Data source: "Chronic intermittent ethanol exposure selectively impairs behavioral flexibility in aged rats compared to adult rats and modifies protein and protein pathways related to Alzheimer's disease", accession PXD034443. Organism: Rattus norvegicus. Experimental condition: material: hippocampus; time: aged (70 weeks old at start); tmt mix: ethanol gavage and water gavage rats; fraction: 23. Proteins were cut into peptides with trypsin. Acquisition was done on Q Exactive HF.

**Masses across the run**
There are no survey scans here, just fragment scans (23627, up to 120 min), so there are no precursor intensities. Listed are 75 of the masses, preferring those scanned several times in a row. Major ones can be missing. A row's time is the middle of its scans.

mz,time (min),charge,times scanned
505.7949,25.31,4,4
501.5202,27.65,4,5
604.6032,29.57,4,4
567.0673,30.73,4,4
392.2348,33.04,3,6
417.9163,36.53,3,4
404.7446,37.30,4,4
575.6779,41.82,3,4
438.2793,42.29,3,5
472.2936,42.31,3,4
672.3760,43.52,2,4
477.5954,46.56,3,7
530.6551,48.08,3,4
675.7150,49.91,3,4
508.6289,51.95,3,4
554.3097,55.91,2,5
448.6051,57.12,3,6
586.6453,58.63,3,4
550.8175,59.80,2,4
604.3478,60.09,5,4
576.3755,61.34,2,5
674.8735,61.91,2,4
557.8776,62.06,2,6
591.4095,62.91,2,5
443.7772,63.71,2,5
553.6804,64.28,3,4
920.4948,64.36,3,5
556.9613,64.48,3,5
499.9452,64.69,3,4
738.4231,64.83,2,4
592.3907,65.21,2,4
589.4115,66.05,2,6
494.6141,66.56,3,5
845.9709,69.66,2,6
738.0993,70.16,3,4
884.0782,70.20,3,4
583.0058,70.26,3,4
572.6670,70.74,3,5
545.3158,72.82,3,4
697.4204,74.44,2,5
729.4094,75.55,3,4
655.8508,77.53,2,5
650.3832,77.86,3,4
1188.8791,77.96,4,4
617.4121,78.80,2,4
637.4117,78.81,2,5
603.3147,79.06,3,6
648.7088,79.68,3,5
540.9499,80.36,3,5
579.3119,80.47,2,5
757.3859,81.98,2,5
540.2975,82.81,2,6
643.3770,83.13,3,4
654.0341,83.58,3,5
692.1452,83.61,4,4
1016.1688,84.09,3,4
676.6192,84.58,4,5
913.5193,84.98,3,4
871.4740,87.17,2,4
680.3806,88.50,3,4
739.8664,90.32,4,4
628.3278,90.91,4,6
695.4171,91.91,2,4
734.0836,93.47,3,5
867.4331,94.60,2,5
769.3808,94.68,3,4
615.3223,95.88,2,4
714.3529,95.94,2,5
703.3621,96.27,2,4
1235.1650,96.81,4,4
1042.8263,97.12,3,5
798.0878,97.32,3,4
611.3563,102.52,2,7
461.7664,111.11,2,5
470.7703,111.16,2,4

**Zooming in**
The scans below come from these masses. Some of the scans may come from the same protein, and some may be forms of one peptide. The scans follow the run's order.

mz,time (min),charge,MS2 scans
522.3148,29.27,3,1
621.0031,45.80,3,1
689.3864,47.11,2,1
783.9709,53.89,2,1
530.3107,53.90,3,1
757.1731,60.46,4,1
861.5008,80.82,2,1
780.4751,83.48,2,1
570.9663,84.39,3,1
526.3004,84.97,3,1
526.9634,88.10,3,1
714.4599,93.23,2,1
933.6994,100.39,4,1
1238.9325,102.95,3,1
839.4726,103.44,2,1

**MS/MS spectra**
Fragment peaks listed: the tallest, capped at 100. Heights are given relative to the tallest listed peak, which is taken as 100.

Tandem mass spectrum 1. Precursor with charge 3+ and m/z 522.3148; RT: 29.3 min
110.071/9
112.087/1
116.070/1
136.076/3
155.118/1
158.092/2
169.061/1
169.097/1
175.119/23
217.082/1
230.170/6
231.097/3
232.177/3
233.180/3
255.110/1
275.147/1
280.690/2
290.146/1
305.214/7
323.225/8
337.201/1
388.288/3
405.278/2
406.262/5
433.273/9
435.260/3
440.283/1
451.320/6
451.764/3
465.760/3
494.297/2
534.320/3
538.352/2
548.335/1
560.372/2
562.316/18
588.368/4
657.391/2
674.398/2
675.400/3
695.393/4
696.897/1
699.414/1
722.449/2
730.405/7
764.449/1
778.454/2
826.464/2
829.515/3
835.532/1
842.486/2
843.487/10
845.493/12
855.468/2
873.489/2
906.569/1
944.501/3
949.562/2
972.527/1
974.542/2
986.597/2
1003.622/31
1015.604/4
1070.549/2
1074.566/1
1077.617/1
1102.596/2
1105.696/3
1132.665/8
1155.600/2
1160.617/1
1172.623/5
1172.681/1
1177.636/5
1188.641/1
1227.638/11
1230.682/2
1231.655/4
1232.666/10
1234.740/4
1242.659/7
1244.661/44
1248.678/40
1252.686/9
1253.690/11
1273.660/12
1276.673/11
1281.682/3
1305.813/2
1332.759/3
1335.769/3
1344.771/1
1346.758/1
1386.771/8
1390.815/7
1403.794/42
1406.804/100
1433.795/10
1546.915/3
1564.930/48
Identified fragments:
y1 +R: 175.12
y2 +D: 290.15
y3 +K[+304.2071]: 722.45
y4 +I: 835.53
y5 +A: 906.57
y6 +P: 1003.62
y7 +E: 1132.67
b1 +[+304.2071]-Q: 433.27
b2 +E: 562.32
b4 +PA: 730.41
b5 +I: 843.49
b7 +K[+304.2071]D: 1390.82
y1-NH3: 158.09
y6-NH3: 986.60
b5-NH3: 826.46
a1: 405.28
a2: 534.32
precursor: 1564.93
R-NH3 immonium: 112.09
whole tag: 305.21
Top hit: [+304.2071]-QEPAIK[+304.2071]DR, 99%

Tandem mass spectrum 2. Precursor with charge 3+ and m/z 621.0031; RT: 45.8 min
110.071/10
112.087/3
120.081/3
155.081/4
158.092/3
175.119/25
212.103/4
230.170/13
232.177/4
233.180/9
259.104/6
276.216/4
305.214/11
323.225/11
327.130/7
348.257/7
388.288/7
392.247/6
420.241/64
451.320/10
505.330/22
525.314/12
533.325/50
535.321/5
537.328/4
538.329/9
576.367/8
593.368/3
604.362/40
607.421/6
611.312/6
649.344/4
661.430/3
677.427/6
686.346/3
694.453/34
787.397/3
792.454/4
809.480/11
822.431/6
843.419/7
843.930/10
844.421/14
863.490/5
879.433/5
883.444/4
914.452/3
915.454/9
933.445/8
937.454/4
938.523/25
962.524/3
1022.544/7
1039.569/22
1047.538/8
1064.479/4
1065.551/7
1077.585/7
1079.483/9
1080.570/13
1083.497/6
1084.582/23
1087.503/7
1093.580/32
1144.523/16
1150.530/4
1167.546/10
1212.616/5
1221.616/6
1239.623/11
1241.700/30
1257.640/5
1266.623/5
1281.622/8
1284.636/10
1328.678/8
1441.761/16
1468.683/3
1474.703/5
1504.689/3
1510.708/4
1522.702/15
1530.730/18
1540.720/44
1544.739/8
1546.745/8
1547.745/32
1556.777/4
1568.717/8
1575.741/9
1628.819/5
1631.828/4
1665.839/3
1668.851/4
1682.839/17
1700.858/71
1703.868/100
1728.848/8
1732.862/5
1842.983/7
Identified fragments:
y1 +R: 175.12
y2 +K[+304.2071]: 607.42
y3 +S: 694.45
y4 +D: 809.48
y5 +E: 938.52
y6 +T: 1039.57
y7 +W[+31.9898]: 1257.64
y8 +A: 1328.68
y9 +I: 1441.76
b1 +[+304.2071]-D: 420.24
b2 +I: 533.33
b3 +A: 604.36
b4 +W[+31.9898]: 822.43
b7 +TED: 1167.55
y1-NH3: 158.09
y3-NH3: 677.43
y4-NH3: 792.45
y6-NH3: 1022.54
y7-H2O: 1239.62
a1: 392.25
a2: 505.33
a3: 576.37
R-NH3 immonium: 112.09
whole tag: 305.21
Top hit: [+304.2071]-DIAW[+31.9898]TEDSK[+304.2071]R, 90%

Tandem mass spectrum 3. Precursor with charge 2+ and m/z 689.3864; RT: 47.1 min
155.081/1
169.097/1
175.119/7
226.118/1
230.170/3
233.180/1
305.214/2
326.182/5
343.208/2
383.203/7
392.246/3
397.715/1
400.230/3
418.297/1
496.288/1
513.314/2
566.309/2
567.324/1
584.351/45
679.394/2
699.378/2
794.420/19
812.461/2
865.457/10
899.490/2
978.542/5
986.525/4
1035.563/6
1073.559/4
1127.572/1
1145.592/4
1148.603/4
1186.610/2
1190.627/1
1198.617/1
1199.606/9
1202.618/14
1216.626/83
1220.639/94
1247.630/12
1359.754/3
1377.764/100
Identified fragments:
y1 +R: 175.12
y3 +PA: 343.21
y4 +G: 400.23
y5 +L: 513.31
y6 +A: 584.35
y7 +D: 699.38
y8 +L: 812.46
y9 +S: 899.49
y10 +S: 986.53
b1 +[+304.2071]-S: 392.25
b3 +SS: 566.31
b4 +L: 679.39
b5 +D: 794.42
b6 +A: 865.46
b7 +L: 978.54
b8 +G: 1035.56
y3-NH3: 326.18
y4-NH3: 383.20
y5-NH3: 496.29
y6-NH3: 567.32
precursor: 1377.76
int GPA: 226.12
whole tag: 305.21
Top hit: [+304.2071]-SSSLDALGPAR, 99%

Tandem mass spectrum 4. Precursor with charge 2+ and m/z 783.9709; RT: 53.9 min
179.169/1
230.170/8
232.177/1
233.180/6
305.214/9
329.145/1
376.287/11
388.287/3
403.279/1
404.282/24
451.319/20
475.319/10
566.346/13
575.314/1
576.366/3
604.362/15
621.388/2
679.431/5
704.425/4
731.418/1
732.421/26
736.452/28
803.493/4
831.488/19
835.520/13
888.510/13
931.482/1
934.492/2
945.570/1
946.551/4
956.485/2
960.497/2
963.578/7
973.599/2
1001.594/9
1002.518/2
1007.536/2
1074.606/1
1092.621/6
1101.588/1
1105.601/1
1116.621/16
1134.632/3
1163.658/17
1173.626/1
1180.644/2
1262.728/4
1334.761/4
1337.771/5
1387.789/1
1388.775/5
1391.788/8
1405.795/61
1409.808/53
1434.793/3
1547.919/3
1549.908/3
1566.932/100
Identified fragments:
y1 +K[+304.2071]: 451.32
y2 +D: 566.35
y3 +I: 679.43
y4 +G: 736.45
y5 +V: 835.52
y6 +Q: 963.58
y7 +E: 1092.62
y8 +A: 1163.66
b1 +[+304.2071]-V: 404.28
b2 +A: 475.32
b3 +E: 604.36
b4 +Q: 732.42
b5 +V: 831.49
b6 +G: 888.51
b7 +I: 1001.59
b8 +D: 1116.62
y6-H2O: 945.57
y6-NH3: 946.55
y7-H2O: 1074.61
a1: 376.29
a3: 576.37
a4: 704.43
a5: 803.49
a7: 973.60
precursor: 1566.93
int AEQ: 329.15
whole tag: 305.21
Top hit: [+304.2071]-VAEQVGIDK[+304.2071], 99%

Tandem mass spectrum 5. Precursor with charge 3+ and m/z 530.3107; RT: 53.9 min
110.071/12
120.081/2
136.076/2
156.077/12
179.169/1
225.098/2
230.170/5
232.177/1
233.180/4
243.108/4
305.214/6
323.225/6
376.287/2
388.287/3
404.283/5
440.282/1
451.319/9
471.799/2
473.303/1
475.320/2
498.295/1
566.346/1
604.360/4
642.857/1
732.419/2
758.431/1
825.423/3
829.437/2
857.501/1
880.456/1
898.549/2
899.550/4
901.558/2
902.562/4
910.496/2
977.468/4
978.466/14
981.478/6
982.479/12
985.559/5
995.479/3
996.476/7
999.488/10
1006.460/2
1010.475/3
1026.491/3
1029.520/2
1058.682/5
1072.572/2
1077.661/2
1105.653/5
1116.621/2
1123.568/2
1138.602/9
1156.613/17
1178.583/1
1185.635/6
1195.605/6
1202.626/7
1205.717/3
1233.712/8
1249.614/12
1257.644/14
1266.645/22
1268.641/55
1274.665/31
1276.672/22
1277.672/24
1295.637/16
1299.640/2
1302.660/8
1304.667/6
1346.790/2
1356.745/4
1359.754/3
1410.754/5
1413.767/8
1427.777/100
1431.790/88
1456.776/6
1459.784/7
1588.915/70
Identified fragments: -
Top hit: unassigned

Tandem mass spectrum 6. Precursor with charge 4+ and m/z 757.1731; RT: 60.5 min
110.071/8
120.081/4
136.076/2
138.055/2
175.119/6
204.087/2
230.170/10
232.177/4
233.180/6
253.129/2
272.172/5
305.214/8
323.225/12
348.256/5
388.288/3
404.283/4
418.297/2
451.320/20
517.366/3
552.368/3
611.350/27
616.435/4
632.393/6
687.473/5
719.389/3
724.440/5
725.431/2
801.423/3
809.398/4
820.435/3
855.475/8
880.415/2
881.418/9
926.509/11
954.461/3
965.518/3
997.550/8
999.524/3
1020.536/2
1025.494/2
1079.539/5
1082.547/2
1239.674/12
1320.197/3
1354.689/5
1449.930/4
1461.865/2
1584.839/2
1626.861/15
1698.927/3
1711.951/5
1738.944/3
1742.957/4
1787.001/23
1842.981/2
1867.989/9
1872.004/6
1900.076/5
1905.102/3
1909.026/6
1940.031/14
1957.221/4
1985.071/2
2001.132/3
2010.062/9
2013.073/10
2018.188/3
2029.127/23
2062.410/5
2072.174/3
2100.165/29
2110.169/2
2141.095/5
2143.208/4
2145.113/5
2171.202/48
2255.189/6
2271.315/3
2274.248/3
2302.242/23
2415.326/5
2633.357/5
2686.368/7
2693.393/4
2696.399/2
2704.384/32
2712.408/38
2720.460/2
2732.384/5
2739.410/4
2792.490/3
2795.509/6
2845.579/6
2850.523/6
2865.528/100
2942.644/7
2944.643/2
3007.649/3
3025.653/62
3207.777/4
Identified fragments:
y1 +K[+304.2071]: 451.32
y2 +C[+57.0215]: 611.35
y3 +L: 724.44
y4 +M: 855.48
y5 +A: 926.51
y6 +A: 997.55
b5: 1239.67
b7 +K[+304.2071]D: 1787.00
b8 +L: 1900.08
b9 +E: 2029.13
b10 +A: 2100.17
b11 +A: 2171.20
b12 +M: 2302.24
b13 +L: 2415.33
y12-H2O: 2013.07
a9: 2001.13
a10: 2072.17
a11: 2143.21
a12: 2274.25
precursor: 3025.65
whole tag: 305.21
Top hit: [+304.2071]-EK[+304.2071]EEDK[+304.2071]DLEAAMLC[+57.0215]K[+304.2071], 99%

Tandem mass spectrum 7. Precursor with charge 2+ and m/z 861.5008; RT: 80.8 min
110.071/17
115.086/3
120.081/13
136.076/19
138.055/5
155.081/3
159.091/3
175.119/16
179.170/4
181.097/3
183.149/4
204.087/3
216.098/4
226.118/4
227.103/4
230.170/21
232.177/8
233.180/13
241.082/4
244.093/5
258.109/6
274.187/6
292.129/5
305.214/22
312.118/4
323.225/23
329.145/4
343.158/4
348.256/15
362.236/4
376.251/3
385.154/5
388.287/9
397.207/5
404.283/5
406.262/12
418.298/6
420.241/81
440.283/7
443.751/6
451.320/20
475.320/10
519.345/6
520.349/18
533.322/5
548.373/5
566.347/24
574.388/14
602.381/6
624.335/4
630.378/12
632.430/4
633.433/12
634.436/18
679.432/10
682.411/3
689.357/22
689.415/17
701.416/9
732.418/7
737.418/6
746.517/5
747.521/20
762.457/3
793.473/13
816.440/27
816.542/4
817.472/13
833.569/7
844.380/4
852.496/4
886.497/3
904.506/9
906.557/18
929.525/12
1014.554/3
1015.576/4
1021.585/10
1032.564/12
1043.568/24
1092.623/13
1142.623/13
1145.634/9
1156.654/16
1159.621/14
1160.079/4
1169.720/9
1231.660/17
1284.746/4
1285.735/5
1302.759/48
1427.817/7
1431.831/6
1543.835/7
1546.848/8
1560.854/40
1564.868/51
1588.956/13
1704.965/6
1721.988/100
Identified fragments:
y2 +K[+304.2071]D: 566.35
y3 +I: 679.43
y4 +N: 793.47
y5 +L: 906.56
y6 +D: 1021.59
y7 +A: 1092.62
y9 +PL: 1302.76
b1 +[+304.2071]-D: 420.24
b3 +PL: 630.38
b4 +A: 701.42
b5 +D: 816.44
b6 +L: 929.53
b7 +N: 1043.57
b8 +I: 1156.65
b9 +K[+304.2071]: 1588.96
y9-H2O: 1284.75
y9-NH3: 1285.74
a3: 602.38
a7: 1015.58
precursor-H2O^2: 852.50
precursor: 1721.99
int PLAD: 397.21
int PLADLN: 624.34
whole tag: 305.21
Top hit: [+304.2071]-DPLADLNIK[+304.2071]D, 99%

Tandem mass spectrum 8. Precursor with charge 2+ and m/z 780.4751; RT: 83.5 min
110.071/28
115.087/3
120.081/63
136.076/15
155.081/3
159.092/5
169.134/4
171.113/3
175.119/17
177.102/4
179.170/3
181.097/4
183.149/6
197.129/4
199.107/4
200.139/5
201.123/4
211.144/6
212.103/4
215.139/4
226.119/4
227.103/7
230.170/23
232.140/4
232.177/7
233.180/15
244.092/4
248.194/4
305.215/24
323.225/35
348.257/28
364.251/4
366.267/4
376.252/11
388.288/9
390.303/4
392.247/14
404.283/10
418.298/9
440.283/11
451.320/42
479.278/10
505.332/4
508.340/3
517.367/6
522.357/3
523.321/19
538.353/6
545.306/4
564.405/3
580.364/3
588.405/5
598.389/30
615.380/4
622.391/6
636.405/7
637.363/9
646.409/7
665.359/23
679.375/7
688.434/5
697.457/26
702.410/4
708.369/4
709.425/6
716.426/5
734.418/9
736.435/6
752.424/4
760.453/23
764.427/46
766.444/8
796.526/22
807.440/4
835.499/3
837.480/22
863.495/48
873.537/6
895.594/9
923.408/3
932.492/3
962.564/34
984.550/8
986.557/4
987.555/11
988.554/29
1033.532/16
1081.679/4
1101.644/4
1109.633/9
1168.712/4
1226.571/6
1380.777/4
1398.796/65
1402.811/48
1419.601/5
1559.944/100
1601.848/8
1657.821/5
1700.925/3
Identified fragments:
y1 +K[+304.2071]: 451.32
y2 +F: 598.39
y3 +V: 697.46
y4 +V: 796.53
y5 +V: 895.59
y6 +W: 1081.68
y7 +S: 1168.71
b1 +[+304.2071]-S: 392.25
b2 +S: 479.28
b3 +W: 665.36
b4 +V: 764.43
b5 +V: 863.50
b6 +V: 962.56
b7 +F: 1109.63
a1: 364.25
a3: 637.36
a4: 736.44
a5: 835.50
precursor: 1559.94
F immonium: 120.08
W immonium: 159.09
whole tag: 305.22
Top hit: [+304.2071]-SSWVVVFK[+304.2071], 99%

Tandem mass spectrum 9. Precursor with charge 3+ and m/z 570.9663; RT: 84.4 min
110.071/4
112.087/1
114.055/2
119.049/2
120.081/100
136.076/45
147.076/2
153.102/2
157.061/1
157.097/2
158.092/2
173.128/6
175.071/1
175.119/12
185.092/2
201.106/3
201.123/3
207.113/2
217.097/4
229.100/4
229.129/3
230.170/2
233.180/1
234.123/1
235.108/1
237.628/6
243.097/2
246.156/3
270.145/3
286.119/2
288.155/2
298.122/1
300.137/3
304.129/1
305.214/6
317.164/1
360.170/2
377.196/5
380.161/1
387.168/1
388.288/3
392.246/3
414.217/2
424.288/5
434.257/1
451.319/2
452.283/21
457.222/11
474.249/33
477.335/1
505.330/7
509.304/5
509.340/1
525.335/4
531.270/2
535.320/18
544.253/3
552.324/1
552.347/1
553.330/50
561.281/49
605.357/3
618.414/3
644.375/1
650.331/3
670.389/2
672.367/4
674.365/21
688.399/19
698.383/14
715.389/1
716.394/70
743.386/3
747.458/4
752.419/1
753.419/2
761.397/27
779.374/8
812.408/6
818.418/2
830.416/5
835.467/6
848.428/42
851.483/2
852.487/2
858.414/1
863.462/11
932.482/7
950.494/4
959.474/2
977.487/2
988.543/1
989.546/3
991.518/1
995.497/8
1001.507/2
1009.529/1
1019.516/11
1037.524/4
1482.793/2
Identified fragments:
y1 +R: 175.12
y2 +A: 246.16
y3 +M: 377.20
y4 +P: 474.25
y4^2: 237.63
y5 +S: 561.28
y6 +L: 674.37
y7 +S: 761.40
y8 +S: 848.43
y9 +F: 995.50
b1 +[+304.2071]-F: 452.28
b2 +T: 553.33
b3 +Y: 716.39
b4 +F: 863.46
b5 +S: 950.49
b6 +S: 1037.52
y1-NH3: 158.09
y2-NH3: 229.13
y3-NH3: 360.17
y4-NH3: 457.22
y5-NH3: 544.25
y7-H2O: 743.39
y8-H2O: 830.42
y9-H2O: 977.49
b2-H2O: 535.32
b3-H2O: 698.38
b5-H2O: 932.48
b6-H2O: 1019.52
a1: 424.29
a2: 525.34
a3: 688.40
a4: 835.47
a6: 1009.53
int SS-CO: 147.08
int SS-H2O: 157.06
int SP-CO: 157.10
int SL-CO: 173.13
int SS: 175.07
int SP: 185.09
int PM-CO: 201.11
int SL: 201.12
int FS-CO: 207.11
int FS-H2O: 217.10
int PM: 229.10
int FS: 235.11
int SSL-H2O: 270.15
int SSL: 288.16
int PMA: 300.14
int SPMA: 387.17
R-NH3 immonium: 112.09
F immonium: 120.08
Y immonium: 136.08
whole tag: 305.21
Top hit: [+304.2071]-FTYFSSLSPMAR, 99%
Probably co-isolated: [+304.2071]-SLLEAVNFLHVNNIVHR, charge 4, m/z 570.58; its peaks: b2 505.33, b3 618.41, b4 747.46, y6 752.42, y7 851.48, y8 988.54

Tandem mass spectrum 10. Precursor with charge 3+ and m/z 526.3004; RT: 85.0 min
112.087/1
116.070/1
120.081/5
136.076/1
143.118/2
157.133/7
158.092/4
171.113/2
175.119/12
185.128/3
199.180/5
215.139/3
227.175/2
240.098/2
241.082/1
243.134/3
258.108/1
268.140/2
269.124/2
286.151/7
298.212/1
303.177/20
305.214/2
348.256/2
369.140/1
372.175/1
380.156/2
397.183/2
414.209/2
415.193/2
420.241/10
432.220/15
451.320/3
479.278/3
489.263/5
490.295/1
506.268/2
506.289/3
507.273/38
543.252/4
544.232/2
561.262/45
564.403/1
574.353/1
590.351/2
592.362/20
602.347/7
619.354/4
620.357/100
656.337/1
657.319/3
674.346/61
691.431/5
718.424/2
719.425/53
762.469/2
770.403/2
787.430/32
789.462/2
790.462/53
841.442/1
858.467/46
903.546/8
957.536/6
Identified fragments:
y1 +R: 175.12
y2 +Q: 303.18
y3 +E: 432.22
y4 +E: 561.26
y5 +L: 674.35
y6 +L: 787.43
y7 +A: 858.47
y8 +V: 957.54
b1 +[+304.2071]-D: 420.24
b2 +S: 507.27
b3 +L: 620.36
b4 +V: 719.43
b5 +A: 790.46
b6 +L: 903.55
y1-NH3: 158.09
y2-NH3: 286.15
y3-H2O: 414.21
y3-NH3: 415.19
y4-H2O: 543.25
y4-NH3: 544.23
y5-H2O: 656.34
y5-NH3: 657.32
y6-NH3: 770.40
y7-NH3: 841.44
b2-H2O: 489.26
b3-H2O: 602.35
a3: 592.36
a4: 691.43
a5: 762.47
int VA-CO: 143.12
int AL-CO: 157.13
int VA: 171.11
int AL: 185.13
int LL-CO: 199.18
int LE-CO: 215.14
int LL: 227.18
int EQ-H2O: 240.10
int LE: 243.13
int EQ: 258.11
int ALL: 298.21
int LEE: 372.18
R-NH3 immonium: 112.09
whole tag: 305.21
Top hit: [+304.2071]-DSLVALLEEQR, 99%

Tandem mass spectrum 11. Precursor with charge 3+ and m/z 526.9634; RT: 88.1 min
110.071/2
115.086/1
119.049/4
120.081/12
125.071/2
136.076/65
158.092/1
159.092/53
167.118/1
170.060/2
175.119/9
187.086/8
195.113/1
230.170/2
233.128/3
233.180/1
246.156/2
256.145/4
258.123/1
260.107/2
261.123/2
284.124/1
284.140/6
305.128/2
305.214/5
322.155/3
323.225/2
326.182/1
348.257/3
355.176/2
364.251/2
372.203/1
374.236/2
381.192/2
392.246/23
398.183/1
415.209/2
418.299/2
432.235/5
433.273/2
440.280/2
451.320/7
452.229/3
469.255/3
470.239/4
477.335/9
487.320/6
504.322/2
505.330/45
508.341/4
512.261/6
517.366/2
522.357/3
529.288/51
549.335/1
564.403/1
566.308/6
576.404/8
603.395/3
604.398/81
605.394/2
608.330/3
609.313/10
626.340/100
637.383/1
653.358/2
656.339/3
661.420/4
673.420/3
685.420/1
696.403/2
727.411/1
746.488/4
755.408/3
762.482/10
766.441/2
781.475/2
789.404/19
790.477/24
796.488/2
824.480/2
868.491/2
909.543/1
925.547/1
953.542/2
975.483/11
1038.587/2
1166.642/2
Identified fragments:
y1 +R: 175.12
y2 +A: 246.16
y3 +W: 432.24
y4 +P: 529.29
y5 +P: 626.34
y6 +Y: 789.40
y7 +W: 975.48
b1 +[+304.2071]-S: 392.25
b2 +I: 505.33
b3 +V: 604.40
b4 +W: 790.48
b5 +Y: 953.54
y1-NH3: 158.09
y3-NH3: 415.21
y4-NH3: 512.26
y5-NH3: 609.31
b2-H2O: 487.32
a1: 364.25
a2: 477.34
a3: 576.40
a4: 762.48
a5: 925.55
int PP-CO: 167.12
int PP: 195.11
int YP-CO: 233.13
int PW-CO: 256.15
int WA: 258.12
int YP: 261.12
int PW: 284.14
int PWA: 355.18
int PPW: 381.19
int PPWA: 452.23
Y immonium: 136.08
W immonium: 159.09
whole tag: 305.21
Top hit: [+304.2071]-SIVWYPPWAR, 99%

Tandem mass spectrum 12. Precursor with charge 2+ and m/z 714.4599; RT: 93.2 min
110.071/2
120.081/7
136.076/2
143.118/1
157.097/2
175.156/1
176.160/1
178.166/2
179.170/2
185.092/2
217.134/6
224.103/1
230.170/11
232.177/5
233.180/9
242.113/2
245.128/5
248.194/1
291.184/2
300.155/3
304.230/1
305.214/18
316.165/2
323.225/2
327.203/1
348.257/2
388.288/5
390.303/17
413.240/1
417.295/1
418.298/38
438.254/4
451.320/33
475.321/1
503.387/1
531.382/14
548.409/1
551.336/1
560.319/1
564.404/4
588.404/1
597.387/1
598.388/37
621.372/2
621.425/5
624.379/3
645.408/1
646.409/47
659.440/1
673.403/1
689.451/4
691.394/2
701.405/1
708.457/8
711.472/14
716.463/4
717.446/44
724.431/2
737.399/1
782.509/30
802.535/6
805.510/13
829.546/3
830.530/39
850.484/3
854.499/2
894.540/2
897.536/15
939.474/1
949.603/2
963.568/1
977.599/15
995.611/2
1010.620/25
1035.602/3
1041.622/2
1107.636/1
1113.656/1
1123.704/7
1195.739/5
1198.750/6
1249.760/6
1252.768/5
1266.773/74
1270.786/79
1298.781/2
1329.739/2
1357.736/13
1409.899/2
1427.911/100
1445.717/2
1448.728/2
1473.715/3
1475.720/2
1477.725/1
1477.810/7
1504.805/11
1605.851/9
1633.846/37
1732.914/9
Identified fragments:
y1 +K[+304.2071]: 451.32
y2 +F: 598.39
y3 +I: 711.47
y4 +A: 782.51
y5 +D: 897.54
y6 +L: 1010.62
b1 +[+304.2071]-I: 418.30
b2 +L: 531.38
b3 +D: 646.41
b4 +A: 717.45
b5 +I: 830.53
b6 +F: 977.60
a1: 390.30
a2: 503.39
a4: 689.45
a5: 802.54
a6: 949.60
precursor: 1427.91
int LDA: 300.16
int LDAI: 413.24
F immonium: 120.08
whole tag: 305.21
Top hit: [+304.2071]-ILDAIFK[+304.2071], 99%

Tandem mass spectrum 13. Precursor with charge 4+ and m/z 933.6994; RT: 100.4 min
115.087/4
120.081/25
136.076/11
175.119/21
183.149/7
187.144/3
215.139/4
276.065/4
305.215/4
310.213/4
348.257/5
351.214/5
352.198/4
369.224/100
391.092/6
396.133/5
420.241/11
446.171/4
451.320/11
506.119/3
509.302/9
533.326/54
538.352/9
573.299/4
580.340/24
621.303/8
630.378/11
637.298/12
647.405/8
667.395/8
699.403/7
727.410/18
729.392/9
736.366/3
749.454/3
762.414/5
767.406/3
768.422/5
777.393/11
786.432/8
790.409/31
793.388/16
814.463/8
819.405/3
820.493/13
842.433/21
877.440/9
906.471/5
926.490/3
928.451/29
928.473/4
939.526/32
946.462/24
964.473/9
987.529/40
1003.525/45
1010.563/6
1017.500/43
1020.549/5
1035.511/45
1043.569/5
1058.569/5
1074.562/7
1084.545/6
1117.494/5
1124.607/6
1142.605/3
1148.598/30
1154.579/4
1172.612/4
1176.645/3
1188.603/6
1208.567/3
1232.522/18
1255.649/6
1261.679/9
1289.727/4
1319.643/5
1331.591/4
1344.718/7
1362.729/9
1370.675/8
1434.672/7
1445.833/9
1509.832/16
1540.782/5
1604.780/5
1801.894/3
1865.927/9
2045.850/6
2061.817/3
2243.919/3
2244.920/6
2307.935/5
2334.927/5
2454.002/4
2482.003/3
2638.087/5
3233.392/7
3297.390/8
Identified fragments:
y1 +R: 175.12
y5: 637.30
y6 +V: 736.37
y7 +G: 793.39
y8 +L: 906.47
y9 +P: 1003.53
y10 +A: 1074.56
y11 +N: 1188.60
y12 +M: 1319.64
y13 +D: 1434.67
y15 +GL: 1604.78
b1 +[+304.2071]-D: 420.24
b2 +I: 533.33
b3 +P: 630.38
b4 +C[+57.0215]: 790.41
b5 +S: 877.44
b6 +S: 964.47
b7 +A: 1035.51
b8 +L: 1148.60
b9 +L: 1261.68
b10 +T: 1362.73
y5-CH4SO: 573.30
y7-CH4SO: 729.39
y9-CH4SO: 939.53
y10-CH4SO: 1010.56
y11-CH4SO: 1124.61
y12-CH4SO: 1255.65
y13-CH4SO: 1370.68
y15-CH4SO: 1540.78
b6-H2O: 946.46
b7-H2O: 1017.50
b10-H2O: 1344.72
b14-H2O: 1801.89
a4: 762.41
int LT-CO: 187.14
int LT: 215.14
int C[+57.0215]GLD: 446.17
F immonium: 120.08
whole tag: 305.22
Top hit: [+304.2071]-DIPC[+57.0215]SSALLTIDDNFC[+57.0215]GLDMNAPLGVSEM[+15.9949]VR with an M+1 precursor, 98%

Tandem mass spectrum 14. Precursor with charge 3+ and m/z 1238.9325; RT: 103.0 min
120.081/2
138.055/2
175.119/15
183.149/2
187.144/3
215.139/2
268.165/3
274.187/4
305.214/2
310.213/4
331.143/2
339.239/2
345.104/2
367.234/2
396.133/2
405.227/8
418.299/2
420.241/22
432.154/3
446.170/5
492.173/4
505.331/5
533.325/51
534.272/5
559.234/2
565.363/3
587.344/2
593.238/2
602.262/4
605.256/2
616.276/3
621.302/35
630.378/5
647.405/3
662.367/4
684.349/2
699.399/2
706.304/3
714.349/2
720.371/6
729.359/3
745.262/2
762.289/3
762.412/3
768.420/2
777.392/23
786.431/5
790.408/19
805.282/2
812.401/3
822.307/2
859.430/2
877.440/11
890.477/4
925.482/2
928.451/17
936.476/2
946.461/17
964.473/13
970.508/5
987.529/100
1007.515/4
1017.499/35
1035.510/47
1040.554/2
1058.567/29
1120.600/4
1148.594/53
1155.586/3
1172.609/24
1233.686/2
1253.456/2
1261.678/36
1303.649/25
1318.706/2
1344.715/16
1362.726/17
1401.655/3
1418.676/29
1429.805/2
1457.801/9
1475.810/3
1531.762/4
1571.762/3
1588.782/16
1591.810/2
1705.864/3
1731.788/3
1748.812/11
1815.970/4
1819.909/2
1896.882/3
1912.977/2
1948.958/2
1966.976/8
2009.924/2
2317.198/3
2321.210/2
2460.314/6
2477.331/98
Identified fragments:
y1 +R: 175.12
y2 +V: 274.19
y3 +M: 405.23
y4 +E: 534.27
y5 +S: 621.30
y6 +V: 720.37
y7 +G: 777.39
y8 +L: 890.48
y9 +P: 987.53
y10 +A: 1058.57
y11 +N: 1172.61
y12 +M: 1303.65
y13 +D: 1418.68
y14 +L: 1531.76
y15 +G: 1588.78
y16 +C[+57.0215]: 1748.81
y18 +NF: 2009.92
b1 +[+304.2071]-D: 420.24
b2 +I: 533.33
b3 +P: 630.38
b4 +C[+57.0215]: 790.41
b5 +S: 877.44
b6 +S: 964.47
b7 +A: 1035.51
b8 +L: 1148.59
b9 +L: 1261.68
b10 +T: 1362.73
b11 +I: 1475.81
b13 +DD: 1705.86
b14 +N: 1819.91
b15 +F: 1966.98
y9-NH3: 970.51
y10-H2O: 1040.55
y11-NH3: 1155.59
y13-NH3: 1401.66
y15-NH3: 1571.76
y16-NH3: 1731.79
b5-H2O: 859.43
b6-H2O: 946.46
b7-H2O: 1017.50
b10-H2O: 1344.72
b11-H2O: 1457.80
b15-H2O: 1948.96
a2: 505.33
a4: 762.41
a6: 936.48
a7: 1007.52
a8: 1120.60
a9: 1233.69
int LT-CO: 187.14
int LT: 215.14
int PLG: 268.17
int C[+57.0215]GL: 331.14
int DDN: 345.10
int PLGV: 367.23
int PC[+57.0215]SS: 432.15
int C[+57.0215]GLD: 446.17
int DDNF: 492.17
int PC[+57.0215]SSAL: 616.28
F immonium: 120.08
whole tag: 305.21
Top hit: [+304.2071]-DIPC[+57.0215]SSALLTIDDNFC[+57.0215]GLDMNAPLGVSEMVR, 99%

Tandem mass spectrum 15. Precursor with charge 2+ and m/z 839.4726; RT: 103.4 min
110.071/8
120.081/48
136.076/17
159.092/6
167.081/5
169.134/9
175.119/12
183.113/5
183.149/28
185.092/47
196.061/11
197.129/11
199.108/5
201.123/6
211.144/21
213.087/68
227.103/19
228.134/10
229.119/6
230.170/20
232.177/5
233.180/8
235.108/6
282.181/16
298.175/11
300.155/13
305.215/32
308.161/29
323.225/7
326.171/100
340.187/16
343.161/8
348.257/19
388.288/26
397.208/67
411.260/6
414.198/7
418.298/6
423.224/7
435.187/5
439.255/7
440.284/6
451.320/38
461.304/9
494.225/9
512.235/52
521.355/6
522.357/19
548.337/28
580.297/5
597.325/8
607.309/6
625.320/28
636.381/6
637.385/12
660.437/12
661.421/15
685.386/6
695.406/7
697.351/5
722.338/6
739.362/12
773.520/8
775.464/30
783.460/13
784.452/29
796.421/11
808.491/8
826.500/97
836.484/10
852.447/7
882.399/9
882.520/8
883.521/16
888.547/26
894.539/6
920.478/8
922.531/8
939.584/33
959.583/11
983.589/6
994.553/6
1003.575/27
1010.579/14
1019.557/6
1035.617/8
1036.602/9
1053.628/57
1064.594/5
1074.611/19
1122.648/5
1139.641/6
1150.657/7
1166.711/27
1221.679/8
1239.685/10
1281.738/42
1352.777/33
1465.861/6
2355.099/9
Identified fragments:
y4: 826.50
y5 +I: 939.58
y6 +N: 1053.63
y7 +L: 1166.71
y8 +D: 1281.74
y9 +A: 1352.78
y10 +L: 1465.86
b2 +DP: 213.09
b3 +L: 326.17
b4 +A: 397.21
b5 +D: 512.24
b6 +L: 625.32
b7 +N: 739.36
b8 +I: 852.45
y4-H2O: 808.49
y6-H2O: 1035.62
y6-NH3: 1036.60
b3-H2O: 308.16
b5-H2O: 494.23
b6-H2O: 607.31
b7-NH3: 722.34
a2: 185.09
a3: 298.18
a6: 597.33
int PL-CO: 183.15
int DL-CO: 201.12
int PL: 211.14
int LN: 228.13
int DL: 229.12
int PLA: 282.18
int LAD: 300.16
int DLN: 343.16
int ADLN: 414.20
int K[+304.2071]D: 548.34
int NIK[+304.2071]: 660.44
int IK[+304.2071]D: 661.42
int K[+304.2071]DF: 695.41
int LNIK[+304.2071]: 773.52
int NIK[+304.2071]D: 775.46
F immonium: 120.08
whole tag: 305.22
Top hit: DPLADLNIK[+304.2071]DFL, 99%

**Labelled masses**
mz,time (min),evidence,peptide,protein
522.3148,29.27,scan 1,[+304.2071]-QEPAIK[+304.2071]DR,C19h1orf198
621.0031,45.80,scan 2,[+304.2071]-DIAW[+31.9898]TEDSK[+304.2071]R,Wdr1
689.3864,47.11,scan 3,[+304.2071]-SSSLDALGPAR,C19h1orf198
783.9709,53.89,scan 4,[+304.2071]-VAEQVGIDK[+304.2071],a variant or close relative of Snap91
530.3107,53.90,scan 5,not assigned,-
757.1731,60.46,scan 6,[+304.2071]-EK[+304.2071]EEDK[+304.2071]DLEAAMLC[+57.0215]K[+304.2071],Mical3
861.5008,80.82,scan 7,[+304.2071]-DPLADLNIK[+304.2071]D,Snap91
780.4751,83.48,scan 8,[+304.2071]-SSWVVVFK[+304.2071],Snap91 (or a close relative)
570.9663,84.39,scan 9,[+304.2071]-FTYFSSLSPMAR,C19h1orf198
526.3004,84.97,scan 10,[+304.2071]-DSLVALLEEQR,Mical3
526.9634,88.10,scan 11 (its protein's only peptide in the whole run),[+304.2071]-SIVWYPPWAR,Armcx3 (rests on one peptide)
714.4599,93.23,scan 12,[+304.2071]-ILDAIFK[+304.2071],Plxna4
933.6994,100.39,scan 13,[+304.2071]-DIPC[+57.0215]SSALLTIDDNFC[+57.0215]GLDMNAPLGVSEM[+15.9949]VR with an M+1 precursor,Plxna4
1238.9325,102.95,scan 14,[+304.2071]-DIPC[+57.0215]SSALLTIDDNFC[+57.0215]GLDMNAPLGVSEMVR,Plxna4
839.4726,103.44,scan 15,DPLADLNIK[+304.2071]DFL,Snap91

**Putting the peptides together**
- Scans 1, 3 and 9: 3 peptides of Similar to human chromosome 1 open reading frame 198 (C19h1orf198, D3ZY47). These scans cover residues 30-41, 174-184 and 231-238 of its 324 residues.
- Scans 4, 7, 8 and 15: 4 peptides of Clathrin coat assembly protein AP180 (Snap91, Q05140) or of its close relatives.
- Scans 6 and 10: 2 peptides of F-actin monooxygenase (Mical3, A0A8I6A4K7). These scans cover residues 2166-2176 and 2179-2193 of its 2200 residues.
- Scans 12, 13 and 14: 2 peptides of Plexin-A4 (Plxna4, D3ZES7). These scans cover residues 389-419 and 1531-1537 of its 1893 residues.